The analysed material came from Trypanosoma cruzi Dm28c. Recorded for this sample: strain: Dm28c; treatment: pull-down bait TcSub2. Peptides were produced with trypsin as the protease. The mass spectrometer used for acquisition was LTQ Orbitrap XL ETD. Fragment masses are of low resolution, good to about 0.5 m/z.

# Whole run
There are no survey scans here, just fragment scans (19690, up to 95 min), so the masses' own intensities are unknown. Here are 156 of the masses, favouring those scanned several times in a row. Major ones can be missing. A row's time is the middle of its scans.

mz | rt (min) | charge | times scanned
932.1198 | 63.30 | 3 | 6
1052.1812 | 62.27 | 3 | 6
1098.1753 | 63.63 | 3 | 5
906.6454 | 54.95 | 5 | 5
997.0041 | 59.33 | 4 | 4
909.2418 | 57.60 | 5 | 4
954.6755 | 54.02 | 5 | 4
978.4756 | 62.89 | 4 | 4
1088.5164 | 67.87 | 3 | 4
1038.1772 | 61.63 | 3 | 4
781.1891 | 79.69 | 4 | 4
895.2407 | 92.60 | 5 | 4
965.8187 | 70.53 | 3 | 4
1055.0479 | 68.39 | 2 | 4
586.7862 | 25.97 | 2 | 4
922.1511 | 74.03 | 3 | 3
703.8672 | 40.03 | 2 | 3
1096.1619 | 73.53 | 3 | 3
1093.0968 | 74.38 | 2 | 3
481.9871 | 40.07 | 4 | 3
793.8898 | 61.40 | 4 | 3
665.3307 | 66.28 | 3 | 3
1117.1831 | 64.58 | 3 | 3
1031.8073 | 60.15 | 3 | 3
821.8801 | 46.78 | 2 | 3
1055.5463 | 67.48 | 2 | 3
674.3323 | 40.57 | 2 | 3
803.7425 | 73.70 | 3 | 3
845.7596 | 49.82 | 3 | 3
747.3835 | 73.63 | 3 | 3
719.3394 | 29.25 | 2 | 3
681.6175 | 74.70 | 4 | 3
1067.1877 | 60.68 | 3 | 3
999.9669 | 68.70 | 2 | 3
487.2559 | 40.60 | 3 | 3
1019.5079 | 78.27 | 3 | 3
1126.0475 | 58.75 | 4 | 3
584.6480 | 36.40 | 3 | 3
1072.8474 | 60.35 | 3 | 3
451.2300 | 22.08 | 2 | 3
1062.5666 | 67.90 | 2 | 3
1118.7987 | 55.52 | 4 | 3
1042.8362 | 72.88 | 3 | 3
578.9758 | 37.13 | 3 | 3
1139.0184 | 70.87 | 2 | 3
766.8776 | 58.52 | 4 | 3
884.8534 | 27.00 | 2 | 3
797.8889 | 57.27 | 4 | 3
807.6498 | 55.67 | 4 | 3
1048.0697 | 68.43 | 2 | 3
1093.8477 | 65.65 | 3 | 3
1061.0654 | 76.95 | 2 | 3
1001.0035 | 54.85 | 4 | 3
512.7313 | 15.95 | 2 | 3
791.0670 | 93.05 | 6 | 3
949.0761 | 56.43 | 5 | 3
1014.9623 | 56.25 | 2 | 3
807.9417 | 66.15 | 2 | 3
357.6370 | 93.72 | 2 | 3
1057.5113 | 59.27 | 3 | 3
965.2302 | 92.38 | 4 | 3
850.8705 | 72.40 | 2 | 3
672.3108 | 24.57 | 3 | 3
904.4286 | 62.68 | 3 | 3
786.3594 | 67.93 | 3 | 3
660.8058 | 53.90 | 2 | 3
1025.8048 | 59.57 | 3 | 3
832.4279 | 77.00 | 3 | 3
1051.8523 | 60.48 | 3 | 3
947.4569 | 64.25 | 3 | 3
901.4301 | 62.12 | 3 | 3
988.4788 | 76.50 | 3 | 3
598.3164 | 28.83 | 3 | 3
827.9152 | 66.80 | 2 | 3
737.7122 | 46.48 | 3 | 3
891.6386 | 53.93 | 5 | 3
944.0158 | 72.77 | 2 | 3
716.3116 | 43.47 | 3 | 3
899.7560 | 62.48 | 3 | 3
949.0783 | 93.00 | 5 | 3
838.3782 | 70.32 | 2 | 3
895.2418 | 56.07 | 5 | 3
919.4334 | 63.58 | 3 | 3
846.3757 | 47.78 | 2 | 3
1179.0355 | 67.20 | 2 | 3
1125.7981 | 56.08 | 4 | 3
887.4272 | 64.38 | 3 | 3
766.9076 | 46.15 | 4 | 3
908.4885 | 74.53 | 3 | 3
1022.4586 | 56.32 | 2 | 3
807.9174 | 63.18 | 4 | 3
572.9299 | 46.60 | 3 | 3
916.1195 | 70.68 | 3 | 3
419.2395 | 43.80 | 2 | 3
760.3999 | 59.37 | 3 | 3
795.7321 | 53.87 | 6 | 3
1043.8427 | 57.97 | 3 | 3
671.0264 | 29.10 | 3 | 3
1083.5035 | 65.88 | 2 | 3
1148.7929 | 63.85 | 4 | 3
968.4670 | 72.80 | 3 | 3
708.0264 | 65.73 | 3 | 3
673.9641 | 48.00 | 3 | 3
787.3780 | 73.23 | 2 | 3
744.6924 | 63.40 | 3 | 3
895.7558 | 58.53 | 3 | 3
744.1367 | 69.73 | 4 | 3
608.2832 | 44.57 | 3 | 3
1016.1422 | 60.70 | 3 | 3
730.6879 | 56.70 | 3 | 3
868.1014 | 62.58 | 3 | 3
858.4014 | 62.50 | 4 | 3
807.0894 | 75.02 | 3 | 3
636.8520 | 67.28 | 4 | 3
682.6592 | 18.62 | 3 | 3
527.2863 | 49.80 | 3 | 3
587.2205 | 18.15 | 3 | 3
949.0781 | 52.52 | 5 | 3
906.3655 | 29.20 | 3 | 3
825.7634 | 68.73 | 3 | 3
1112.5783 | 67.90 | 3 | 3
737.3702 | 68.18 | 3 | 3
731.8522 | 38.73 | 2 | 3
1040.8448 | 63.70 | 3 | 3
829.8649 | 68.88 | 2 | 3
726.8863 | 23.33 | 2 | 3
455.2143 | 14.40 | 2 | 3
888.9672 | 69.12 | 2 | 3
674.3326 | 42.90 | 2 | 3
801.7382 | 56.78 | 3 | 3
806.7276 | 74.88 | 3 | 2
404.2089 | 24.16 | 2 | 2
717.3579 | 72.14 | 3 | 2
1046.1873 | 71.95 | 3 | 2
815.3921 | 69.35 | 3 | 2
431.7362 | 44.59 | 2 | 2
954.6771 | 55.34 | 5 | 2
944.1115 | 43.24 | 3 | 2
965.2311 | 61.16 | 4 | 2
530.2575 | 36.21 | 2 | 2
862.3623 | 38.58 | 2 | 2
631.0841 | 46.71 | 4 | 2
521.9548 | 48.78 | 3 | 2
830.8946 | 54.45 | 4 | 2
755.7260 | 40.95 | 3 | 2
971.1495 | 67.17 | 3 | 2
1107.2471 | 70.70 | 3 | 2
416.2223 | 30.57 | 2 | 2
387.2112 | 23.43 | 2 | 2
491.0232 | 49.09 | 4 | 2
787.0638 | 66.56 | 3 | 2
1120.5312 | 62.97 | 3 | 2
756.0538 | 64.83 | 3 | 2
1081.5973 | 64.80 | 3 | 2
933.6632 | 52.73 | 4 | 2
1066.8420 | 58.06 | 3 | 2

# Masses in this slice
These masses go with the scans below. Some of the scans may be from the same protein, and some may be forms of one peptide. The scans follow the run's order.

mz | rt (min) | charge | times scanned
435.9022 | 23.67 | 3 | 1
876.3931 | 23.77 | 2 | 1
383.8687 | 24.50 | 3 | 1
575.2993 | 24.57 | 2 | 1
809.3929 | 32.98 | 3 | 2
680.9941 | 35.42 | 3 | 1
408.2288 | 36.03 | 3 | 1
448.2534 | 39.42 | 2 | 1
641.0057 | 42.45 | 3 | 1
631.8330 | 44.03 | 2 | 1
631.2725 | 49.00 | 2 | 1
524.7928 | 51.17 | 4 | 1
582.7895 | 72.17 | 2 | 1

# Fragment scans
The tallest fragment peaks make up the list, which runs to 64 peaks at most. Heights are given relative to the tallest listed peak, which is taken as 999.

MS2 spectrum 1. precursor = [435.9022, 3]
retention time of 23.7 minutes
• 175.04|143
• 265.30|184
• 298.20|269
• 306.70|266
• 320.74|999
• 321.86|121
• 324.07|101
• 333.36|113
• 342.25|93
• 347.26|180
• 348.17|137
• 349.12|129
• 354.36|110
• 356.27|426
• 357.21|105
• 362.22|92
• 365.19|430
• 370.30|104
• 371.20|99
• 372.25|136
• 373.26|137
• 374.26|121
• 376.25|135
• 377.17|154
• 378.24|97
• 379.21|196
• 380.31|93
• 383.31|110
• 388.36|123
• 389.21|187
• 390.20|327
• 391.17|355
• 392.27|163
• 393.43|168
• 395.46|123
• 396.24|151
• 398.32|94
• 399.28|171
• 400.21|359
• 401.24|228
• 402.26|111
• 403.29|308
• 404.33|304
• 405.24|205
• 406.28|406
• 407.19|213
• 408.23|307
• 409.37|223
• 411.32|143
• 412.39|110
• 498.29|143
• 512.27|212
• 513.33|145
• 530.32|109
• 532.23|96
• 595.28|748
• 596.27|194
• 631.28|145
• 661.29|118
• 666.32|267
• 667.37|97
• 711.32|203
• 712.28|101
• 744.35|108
Top candidate: RAHFQAPSHVR (0.99)
Protein: Putative 60S ribosomal protein L26 (C3747_11g201c, A0A2V2W0X2)
Peaks accounted for: 175.04 (y1), 298.20 (y5^2), 320.74 (b5^2), 356.27 (b6^2), 365.19 (b3), 411.32 (y3), 498.29 (y4), 512.27 (b4), 595.28 (y5), 596.27 (y5 isotope), 666.32 (y6), 667.37 (y6 isotope), 711.32 (b6), 712.28 (b6 isotope)

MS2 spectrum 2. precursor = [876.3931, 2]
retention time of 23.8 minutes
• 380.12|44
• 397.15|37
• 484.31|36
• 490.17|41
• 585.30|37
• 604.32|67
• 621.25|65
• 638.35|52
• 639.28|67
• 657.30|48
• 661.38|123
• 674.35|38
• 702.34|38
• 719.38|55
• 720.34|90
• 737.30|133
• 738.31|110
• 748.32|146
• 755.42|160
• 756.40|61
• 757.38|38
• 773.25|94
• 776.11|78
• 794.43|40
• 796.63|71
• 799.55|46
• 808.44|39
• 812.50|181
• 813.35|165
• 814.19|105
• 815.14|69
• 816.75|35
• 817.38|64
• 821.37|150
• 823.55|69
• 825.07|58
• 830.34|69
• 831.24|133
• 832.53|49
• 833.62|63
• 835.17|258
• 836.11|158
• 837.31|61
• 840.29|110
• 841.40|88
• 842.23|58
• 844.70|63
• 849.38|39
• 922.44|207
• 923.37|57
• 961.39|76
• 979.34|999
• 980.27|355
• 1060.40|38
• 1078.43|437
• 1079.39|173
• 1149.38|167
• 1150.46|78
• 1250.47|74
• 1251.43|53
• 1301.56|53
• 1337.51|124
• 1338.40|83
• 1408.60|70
Top candidate: GNATASTAVGSSSGGGGGGDGK (0.99)
Protein: RNA helicase (TCDM_05235, V5BJB5)
Peaks accounted for: 397.15 (b5-18), 484.31 (b6-18), 490.17 (y6), 585.30 (b7-18), 604.32 (y8), 657.30 (b8-17), 661.38 (y9), 674.35 (b8), 748.32 (y10), 755.42 (b9-18 or y19^2), 773.25 (b9), 812.50 (b10-18), 817.38 (y11-18), 830.34 (b10), 835.17 (y11), 836.11 (y11 isotope), 922.44 (y12), 923.37 (y12 isotope), 961.39 (y13-18), 979.34 (y13), 980.27 (y13 isotope), 1060.40 (y14-18), 1078.43 (y14), 1079.39 (y14 isotope), 1149.38 (y15), 1150.46 (y15 isotope), 1250.47 (y16), 1251.43 (y16 isotope), 1301.56 (b17-18), 1337.51 (y17), 1338.40 (y17 isotope), 1408.60 (y18)

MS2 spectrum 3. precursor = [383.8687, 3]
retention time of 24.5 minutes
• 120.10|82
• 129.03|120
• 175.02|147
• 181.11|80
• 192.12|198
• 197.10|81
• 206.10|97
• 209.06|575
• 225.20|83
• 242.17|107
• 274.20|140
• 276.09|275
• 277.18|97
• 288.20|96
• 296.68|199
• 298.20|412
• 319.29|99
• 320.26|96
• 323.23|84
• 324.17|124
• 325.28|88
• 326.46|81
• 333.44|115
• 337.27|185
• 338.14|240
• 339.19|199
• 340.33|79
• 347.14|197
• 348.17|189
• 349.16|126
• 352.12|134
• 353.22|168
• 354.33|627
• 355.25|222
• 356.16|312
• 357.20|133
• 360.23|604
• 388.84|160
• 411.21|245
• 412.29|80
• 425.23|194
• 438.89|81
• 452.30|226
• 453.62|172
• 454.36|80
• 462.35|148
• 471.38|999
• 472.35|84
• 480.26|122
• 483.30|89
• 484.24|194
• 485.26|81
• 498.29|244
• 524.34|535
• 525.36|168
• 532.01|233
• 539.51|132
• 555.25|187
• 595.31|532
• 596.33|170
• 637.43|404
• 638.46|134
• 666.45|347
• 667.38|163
Against scan 1, the neutral mass is about 156.10 Da lighter. Shared peaks include scan 1's y1, y3, y4, y5, y5^2 and y6. Moved by the same mass: scan 1's b3 to 209.06 (b2 here), b4 to 356.16 (b3 here), b6 to 555.25 (b5 here).
Top candidate: AHFQAPSHVR (0.99)
Protein: Putative 60S ribosomal protein L26 (C3747_11g201c, A0A2V2W0X2)
Peaks accounted for: 120.10 (imm F), 175.02 (y1), 181.11 (a2), 209.06 (b2), 274.20 (y2), 298.20 (y5^2), 338.14 (b3-18), 356.16 (b3), 360.23 (y9^3), 411.21 (y3), 412.29 (y3 isotope), 438.89 (b8^2), 471.38 (y8^2), 480.26 (y4-18), 484.24 (b4), 485.26 (b4 isotope), 498.29 (y4), 555.25 (b5), 595.31 (y5), 596.33 (y5 isotope), 666.45 (y6), 667.38 (y6 isotope)

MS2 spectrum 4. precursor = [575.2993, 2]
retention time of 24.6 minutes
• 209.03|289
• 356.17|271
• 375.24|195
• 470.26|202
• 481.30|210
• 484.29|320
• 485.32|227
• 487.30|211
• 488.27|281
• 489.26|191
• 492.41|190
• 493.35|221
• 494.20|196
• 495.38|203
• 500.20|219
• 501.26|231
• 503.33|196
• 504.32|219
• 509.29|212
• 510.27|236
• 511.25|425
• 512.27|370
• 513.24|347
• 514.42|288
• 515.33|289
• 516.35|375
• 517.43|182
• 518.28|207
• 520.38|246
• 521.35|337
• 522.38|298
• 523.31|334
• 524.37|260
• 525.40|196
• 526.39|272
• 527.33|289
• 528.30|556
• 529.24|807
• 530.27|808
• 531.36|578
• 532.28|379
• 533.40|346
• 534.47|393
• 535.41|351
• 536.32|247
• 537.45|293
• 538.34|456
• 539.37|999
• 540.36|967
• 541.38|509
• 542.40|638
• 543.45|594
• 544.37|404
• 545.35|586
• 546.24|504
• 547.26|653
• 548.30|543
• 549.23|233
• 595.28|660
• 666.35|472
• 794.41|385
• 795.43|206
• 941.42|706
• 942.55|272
The same neutral mass as scan 3, at another charge and at about the same time. Recurring here: scan 3's b2, b3, b4, y5 and y6.
Top candidate: AHFQAPSHVR (0.99)
Protein: Putative 60S ribosomal protein L26 (C3747_11g201c, A0A2V2W0X2)
Peaks accounted for: 209.03 (b2), 356.17 (b3), 481.30 (y4-17), 484.29 (b4), 595.28 (y5), 666.35 (y6), 794.41 (y7), 795.43 (y7 isotope), 941.42 (y8), 942.55 (y8 isotope)

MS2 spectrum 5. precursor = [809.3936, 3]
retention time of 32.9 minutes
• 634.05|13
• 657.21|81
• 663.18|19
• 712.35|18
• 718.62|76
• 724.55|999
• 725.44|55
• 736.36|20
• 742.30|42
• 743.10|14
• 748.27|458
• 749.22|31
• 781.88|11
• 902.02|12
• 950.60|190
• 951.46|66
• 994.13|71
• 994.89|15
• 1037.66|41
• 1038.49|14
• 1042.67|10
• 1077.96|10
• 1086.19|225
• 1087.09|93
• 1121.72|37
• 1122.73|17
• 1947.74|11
Top candidate: ALAPSSPSGNAVSSNHSSNNLTASR (0.90)
Protein: RNA helicase (TCDM_05235, V5BJB5)
Peaks accounted for: 657.21 (y20-18^3), 724.55 (y22^3), 748.27 (y23^3), 950.60 (y19^2), 994.13 (y20^2), 1037.66 (y21^2), 1086.19 (y22^2), 1121.72 (y23^2)

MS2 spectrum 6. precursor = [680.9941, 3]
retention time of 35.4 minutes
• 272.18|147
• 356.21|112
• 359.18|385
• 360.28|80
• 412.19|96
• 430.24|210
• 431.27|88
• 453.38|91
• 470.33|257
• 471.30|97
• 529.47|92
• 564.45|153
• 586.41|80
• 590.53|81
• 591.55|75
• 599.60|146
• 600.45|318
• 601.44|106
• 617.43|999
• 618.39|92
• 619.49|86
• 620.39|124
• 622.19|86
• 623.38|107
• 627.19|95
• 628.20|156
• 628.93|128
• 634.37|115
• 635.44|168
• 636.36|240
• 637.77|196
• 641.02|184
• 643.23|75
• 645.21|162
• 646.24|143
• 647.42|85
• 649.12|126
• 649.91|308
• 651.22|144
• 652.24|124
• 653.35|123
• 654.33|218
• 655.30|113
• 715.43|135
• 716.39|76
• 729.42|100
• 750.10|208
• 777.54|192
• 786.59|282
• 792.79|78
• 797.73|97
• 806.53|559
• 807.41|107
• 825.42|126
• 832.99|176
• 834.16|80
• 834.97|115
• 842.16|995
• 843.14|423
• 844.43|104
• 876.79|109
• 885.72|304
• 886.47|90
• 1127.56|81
Top candidate: AAGGVNPSSNSGGAAGADGIASPR (0.99)
Protein: RNA helicase (TCDM_05235, V5BJB5)
Peaks accounted for: 272.18 (y2), 356.21 (b5), 359.18 (y3), 360.28 (y3 isotope), 412.19 (y4-18), 430.24 (y4), 470.33 (b6), 471.30 (b6 isotope), 564.45 (b14^2), 600.45 (y6), 601.44 (y6 isotope), 628.20 (b16^2), 636.36 (b8-18), 651.22 (y15^2), 654.33 (b8), 655.30 (b8 isotope), 715.43 (y7), 716.39 (y7 isotope), 750.10 (b19^2), 786.59 (y18^2 or y8), 806.53 (b20^2), 825.42 (y9-18), 842.16 (b21^2), 885.72 (b22^2), 1127.56 (b14)

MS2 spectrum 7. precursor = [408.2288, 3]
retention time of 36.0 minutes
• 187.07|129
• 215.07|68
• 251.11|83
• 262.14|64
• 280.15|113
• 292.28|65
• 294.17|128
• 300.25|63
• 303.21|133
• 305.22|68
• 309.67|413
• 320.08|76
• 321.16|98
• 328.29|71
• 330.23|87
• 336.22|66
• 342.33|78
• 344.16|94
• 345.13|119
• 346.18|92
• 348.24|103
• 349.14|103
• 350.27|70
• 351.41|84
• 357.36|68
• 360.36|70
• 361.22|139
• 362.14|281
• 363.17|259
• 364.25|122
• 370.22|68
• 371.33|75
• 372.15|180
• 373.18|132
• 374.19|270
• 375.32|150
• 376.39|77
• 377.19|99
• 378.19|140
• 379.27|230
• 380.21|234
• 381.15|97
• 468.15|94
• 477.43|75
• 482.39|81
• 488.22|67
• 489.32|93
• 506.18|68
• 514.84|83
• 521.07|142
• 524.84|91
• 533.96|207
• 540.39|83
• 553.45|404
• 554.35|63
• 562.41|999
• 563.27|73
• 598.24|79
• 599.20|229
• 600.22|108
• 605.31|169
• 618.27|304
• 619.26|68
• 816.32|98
Top candidate: VGIHPTPFQAR (0.99)
Protein: RNA helicase (TCDM_05235, V5BJB5)
Peaks accounted for: 303.21 (b6^2), 309.67 (y5^2), 360.36 (y6^2), 374.19 (y3), 477.43 (y8^2), 489.32 (b9^2), 521.07 (y4), 524.84 (b10^2 or y9-18^2), 533.96 (y9^2), 553.45 (y10-18^2), 562.41 (y10^2), 605.31 (b6), 618.27 (y5), 619.26 (y5 isotope), 816.32 (y7)

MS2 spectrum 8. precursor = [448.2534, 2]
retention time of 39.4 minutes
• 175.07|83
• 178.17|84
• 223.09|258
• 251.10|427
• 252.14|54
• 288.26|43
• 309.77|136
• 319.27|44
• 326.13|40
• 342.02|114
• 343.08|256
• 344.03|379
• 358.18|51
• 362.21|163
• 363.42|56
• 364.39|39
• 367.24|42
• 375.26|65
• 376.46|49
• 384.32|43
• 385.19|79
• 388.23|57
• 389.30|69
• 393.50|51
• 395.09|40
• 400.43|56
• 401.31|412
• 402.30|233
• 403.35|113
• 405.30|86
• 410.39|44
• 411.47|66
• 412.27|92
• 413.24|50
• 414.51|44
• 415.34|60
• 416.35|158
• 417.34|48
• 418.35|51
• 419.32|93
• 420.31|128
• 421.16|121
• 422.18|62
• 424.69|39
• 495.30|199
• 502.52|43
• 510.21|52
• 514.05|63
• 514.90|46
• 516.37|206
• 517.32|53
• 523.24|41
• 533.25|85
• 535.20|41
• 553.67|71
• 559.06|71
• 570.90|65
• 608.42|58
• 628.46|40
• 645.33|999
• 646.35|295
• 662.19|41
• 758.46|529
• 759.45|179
Top candidate: HLEDILR (0.99)
Protein: RNA helicase (TCDM_05235, V5BJB5)
Peaks accounted for: 175.07 (y1), 223.09 (a2), 251.10 (b2), 288.26 (y2), 362.21 (b3-18), 384.32 (y3-17), 401.31 (y3), 495.30 (b4), 516.37 (y4), 517.32 (y4 isotope), 608.42 (b5), 645.33 (y5), 646.35 (y5 isotope), 758.46 (y6), 759.45 (y6 isotope)

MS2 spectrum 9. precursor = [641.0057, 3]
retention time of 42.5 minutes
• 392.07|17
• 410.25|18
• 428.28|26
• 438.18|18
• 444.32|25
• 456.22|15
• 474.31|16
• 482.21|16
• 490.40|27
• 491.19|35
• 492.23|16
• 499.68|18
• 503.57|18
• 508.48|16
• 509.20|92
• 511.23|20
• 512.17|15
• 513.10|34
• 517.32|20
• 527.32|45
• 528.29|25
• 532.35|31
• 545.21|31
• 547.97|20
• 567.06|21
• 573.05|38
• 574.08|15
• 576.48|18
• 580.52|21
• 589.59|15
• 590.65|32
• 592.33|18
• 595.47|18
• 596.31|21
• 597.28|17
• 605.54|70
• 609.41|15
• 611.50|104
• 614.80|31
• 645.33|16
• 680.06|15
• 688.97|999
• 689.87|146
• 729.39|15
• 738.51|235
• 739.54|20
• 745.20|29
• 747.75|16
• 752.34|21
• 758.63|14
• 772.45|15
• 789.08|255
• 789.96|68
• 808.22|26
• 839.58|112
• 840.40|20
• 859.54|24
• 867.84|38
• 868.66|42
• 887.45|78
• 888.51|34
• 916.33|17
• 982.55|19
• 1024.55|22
Top candidate: AN[Deamidated]GTTVPVGVHPSNVEITK (0.90)
Protein: Putative 60S ribosomal protein L26 (C3747_11g201c, A0A2V2W0X2)
Peaks accounted for: 490.40 (y4), 509.20 (b11-17^2 or b11-18^2), 545.21 (b6), 611.50 (y18-18^3), 688.97 (y13^2), 738.51 (y14^2), 789.08 (y15^2), 839.58 (y16^2), 887.45 (y8), 888.51 (y8 isotope), 1024.55 (y9)

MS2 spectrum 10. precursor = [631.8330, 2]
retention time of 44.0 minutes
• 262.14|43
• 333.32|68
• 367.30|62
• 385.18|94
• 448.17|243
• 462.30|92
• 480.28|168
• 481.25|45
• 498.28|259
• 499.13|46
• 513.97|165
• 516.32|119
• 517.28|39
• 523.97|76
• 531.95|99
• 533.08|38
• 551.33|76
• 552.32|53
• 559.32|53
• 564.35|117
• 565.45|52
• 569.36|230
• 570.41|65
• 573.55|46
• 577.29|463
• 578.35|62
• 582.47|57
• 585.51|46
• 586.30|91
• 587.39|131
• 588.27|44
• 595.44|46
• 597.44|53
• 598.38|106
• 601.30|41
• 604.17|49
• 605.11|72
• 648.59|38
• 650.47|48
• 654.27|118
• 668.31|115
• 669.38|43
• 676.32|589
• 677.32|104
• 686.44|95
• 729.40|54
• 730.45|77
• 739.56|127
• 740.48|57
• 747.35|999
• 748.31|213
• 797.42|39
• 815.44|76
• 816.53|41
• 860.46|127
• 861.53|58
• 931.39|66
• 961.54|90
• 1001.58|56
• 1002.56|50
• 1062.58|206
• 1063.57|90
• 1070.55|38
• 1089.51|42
Top candidate: SITTLAVEDASR (0.50) / SITTIAVEDASR (0.50)
The sequence fits with Ile and with Leu.
Protein: RNA helicase (TCDM_05235, V5BJB5)
Peaks accounted for (top candidate): 262.14 (y2), 333.32 (y3), 385.18 (b4-18), 448.17 (y4), 498.28 (b5-18), 499.13 (b5-18 isotope), 516.32 (b5), 517.28 (b5 isotope), 531.95 (y10^2), 569.36 (b6-18), 570.41 (b6-18 isotope), 577.29 (y5), 578.35 (y5 isotope), 587.39 (b6), 588.27 (b6 isotope), 676.32 (y6), 677.32 (y6 isotope), 686.44 (b7), 729.40 (y7-18), 730.45 (y7-17), 747.35 (y7), 748.31 (y7 isotope), 797.42 (b8-18), 815.44 (b8), 816.53 (b8 isotope), 860.46 (y8), 861.53 (y8 isotope), 961.54 (y9), 1001.58 (b10), 1062.58 (y10), 1063.57 (y10 isotope), 1070.55 (b11-18)

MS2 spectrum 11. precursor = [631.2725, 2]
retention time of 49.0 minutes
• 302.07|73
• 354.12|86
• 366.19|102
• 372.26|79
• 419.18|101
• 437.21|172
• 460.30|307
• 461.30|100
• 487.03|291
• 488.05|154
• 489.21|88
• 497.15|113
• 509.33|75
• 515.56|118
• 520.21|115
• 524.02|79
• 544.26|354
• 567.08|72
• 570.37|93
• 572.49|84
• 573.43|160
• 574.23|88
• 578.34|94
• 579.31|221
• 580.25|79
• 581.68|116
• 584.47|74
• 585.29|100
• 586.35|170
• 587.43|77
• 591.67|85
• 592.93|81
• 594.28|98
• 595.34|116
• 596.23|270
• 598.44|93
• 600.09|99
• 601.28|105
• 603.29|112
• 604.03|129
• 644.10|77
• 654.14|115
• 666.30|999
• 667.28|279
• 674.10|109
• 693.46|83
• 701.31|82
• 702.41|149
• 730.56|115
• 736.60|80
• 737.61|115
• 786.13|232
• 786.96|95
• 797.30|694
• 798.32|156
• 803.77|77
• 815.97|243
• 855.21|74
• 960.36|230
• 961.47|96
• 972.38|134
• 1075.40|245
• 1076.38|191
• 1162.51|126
Top candidate: VSDYMSC[Carbamidomethyl]MLR (0.99)
Protein: RNA helicase (TCDM_05235, V5BJB5)
Peaks accounted for: 302.07 (b3), 419.18 (y3), 437.21 (a4), 579.31 (y4), 580.25 (y4 isotope), 581.68 (y9^2), 596.23 (b5), 666.30 (y5), 667.28 (y5 isotope), 797.30 (y6), 798.32 (y6 isotope), 960.36 (y7), 961.47 (y7 isotope), 1075.40 (y8), 1076.38 (y8 isotope), 1162.51 (y9)

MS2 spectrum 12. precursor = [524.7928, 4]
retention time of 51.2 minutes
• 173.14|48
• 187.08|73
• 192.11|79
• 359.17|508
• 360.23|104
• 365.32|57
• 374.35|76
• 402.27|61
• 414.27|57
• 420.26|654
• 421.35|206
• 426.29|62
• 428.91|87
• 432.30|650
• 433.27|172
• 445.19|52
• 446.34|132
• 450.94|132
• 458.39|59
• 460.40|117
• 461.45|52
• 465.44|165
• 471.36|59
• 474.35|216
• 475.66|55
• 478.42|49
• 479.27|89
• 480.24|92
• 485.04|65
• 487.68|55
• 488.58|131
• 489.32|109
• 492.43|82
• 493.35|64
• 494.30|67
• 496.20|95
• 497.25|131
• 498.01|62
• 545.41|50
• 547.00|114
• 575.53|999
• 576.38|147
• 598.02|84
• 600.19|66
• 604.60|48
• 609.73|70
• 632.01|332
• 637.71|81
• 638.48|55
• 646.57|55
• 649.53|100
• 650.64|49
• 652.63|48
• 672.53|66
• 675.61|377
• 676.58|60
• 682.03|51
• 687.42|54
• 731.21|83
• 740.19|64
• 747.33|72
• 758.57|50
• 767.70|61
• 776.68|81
Top candidate: GKTPSFESLGVHPTLVSALR (0.99)
Protein: RNA helicase (TCDM_05235, V5BJB5)
Peaks accounted for: 359.17 (y3), 360.23 (y3 isotope), 428.91 (y8^2), 446.34 (y4), 450.94 (y13^3), 471.36 (b5), 474.35 (b9^2), 497.25 (y9^2), 545.41 (y5), 547.00 (y10^2), 575.53 (y11^2), 632.01 (y12^2), 675.61 (y13^2), 747.33 (b7), 776.68 (b15^2)

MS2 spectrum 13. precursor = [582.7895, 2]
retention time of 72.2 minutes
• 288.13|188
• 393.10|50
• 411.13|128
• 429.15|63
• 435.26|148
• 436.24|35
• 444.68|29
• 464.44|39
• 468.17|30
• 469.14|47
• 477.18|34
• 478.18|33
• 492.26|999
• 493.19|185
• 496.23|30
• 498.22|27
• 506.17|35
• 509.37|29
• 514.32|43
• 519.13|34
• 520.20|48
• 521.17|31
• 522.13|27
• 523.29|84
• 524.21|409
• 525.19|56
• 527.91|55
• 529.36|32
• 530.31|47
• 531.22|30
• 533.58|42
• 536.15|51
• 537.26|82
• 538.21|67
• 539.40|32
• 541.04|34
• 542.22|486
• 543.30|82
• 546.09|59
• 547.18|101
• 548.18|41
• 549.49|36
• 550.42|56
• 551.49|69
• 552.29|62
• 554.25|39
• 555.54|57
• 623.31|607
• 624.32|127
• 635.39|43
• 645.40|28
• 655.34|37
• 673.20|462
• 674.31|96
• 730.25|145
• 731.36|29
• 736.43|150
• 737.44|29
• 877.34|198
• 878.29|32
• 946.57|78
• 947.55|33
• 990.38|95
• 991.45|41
Top candidate: [Gln->pyro-Glu]-QESTLMGFLR (0.99)
Protein: RNA helicase (TCDM_05235, V5BJB5)
Peaks accounted for: 288.13 (y2), 411.13 (b4-18), 429.15 (b4), 435.26 (y3), 436.24 (y3 isotope), 492.26 (y4), 493.19 (y4 isotope), 524.21 (b5-18), 542.22 (b5), 543.30 (b5 isotope), 623.31 (y5), 624.32 (y5 isotope), 655.34 (b6-18), 673.20 (b6), 674.31 (b6 isotope), 730.25 (b7), 731.36 (b7 isotope), 736.43 (y6), 737.44 (y6 isotope), 877.34 (b8), 878.29 (b8 isotope), 990.38 (b9), 991.45 (b9 isotope)

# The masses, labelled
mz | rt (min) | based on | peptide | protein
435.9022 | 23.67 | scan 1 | RAHFQAPSHVR | Putative 60S ribosomal protein L26 (A0A2V2W0X2)
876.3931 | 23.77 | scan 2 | GNATASTAVGSSSGGGGGGDGK | RNA helicase (V5BJB5)
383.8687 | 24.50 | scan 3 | AHFQAPSHVR | Putative 60S ribosomal protein L26 (A0A2V2W0X2)
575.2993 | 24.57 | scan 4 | AHFQAPSHVR | Putative 60S ribosomal protein L26 (A0A2V2W0X2)
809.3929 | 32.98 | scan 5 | ALAPSSPSGNAVSSNHSSNNLTASR | RNA helicase (V5BJB5)
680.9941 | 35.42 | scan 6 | AAGGVNPSSNSGGAAGADGIASPR | RNA helicase (V5BJB5)
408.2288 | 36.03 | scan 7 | VGIHPTPFQAR | RNA helicase (V5BJB5)
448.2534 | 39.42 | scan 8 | HLEDILR | RNA helicase (V5BJB5)
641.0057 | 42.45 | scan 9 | AN[Deamidated]GTTVPVGVHPSNVEITK | Putative 60S ribosomal protein L26 (A0A2V2W0X2)
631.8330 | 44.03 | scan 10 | SITTLAVEDASR (I or L uncertain) | RNA helicase (V5BJB5)
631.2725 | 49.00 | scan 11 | VSDYMSC[Carbamidomethyl]MLR | RNA helicase (V5BJB5)
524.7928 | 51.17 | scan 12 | GKTPSFESLGVHPTLVSALR | RNA helicase (V5BJB5)
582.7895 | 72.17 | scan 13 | [Gln->pyro-Glu]-QESTLMGFLR | RNA helicase (V5BJB5)

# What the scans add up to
- Scans 1, 3, 4 and 9: 3 peptides of Putative 60S ribosomal protein L26 (C3747_11g201c, A0A2V2W0X2). These scans cover residues 14-24 and 87-105 of its 143 residues.
- Scans 2, 5, 6, 7, 8, 10, 11, 12 and 13: 9 peptides of RNA helicase (TCDM_05235, V5BJB5). These scans cover residues 2-21, 23-33, 51-74, 188-199, 204-235, 353-362, 369-378 and 569-590 of its 628 residues.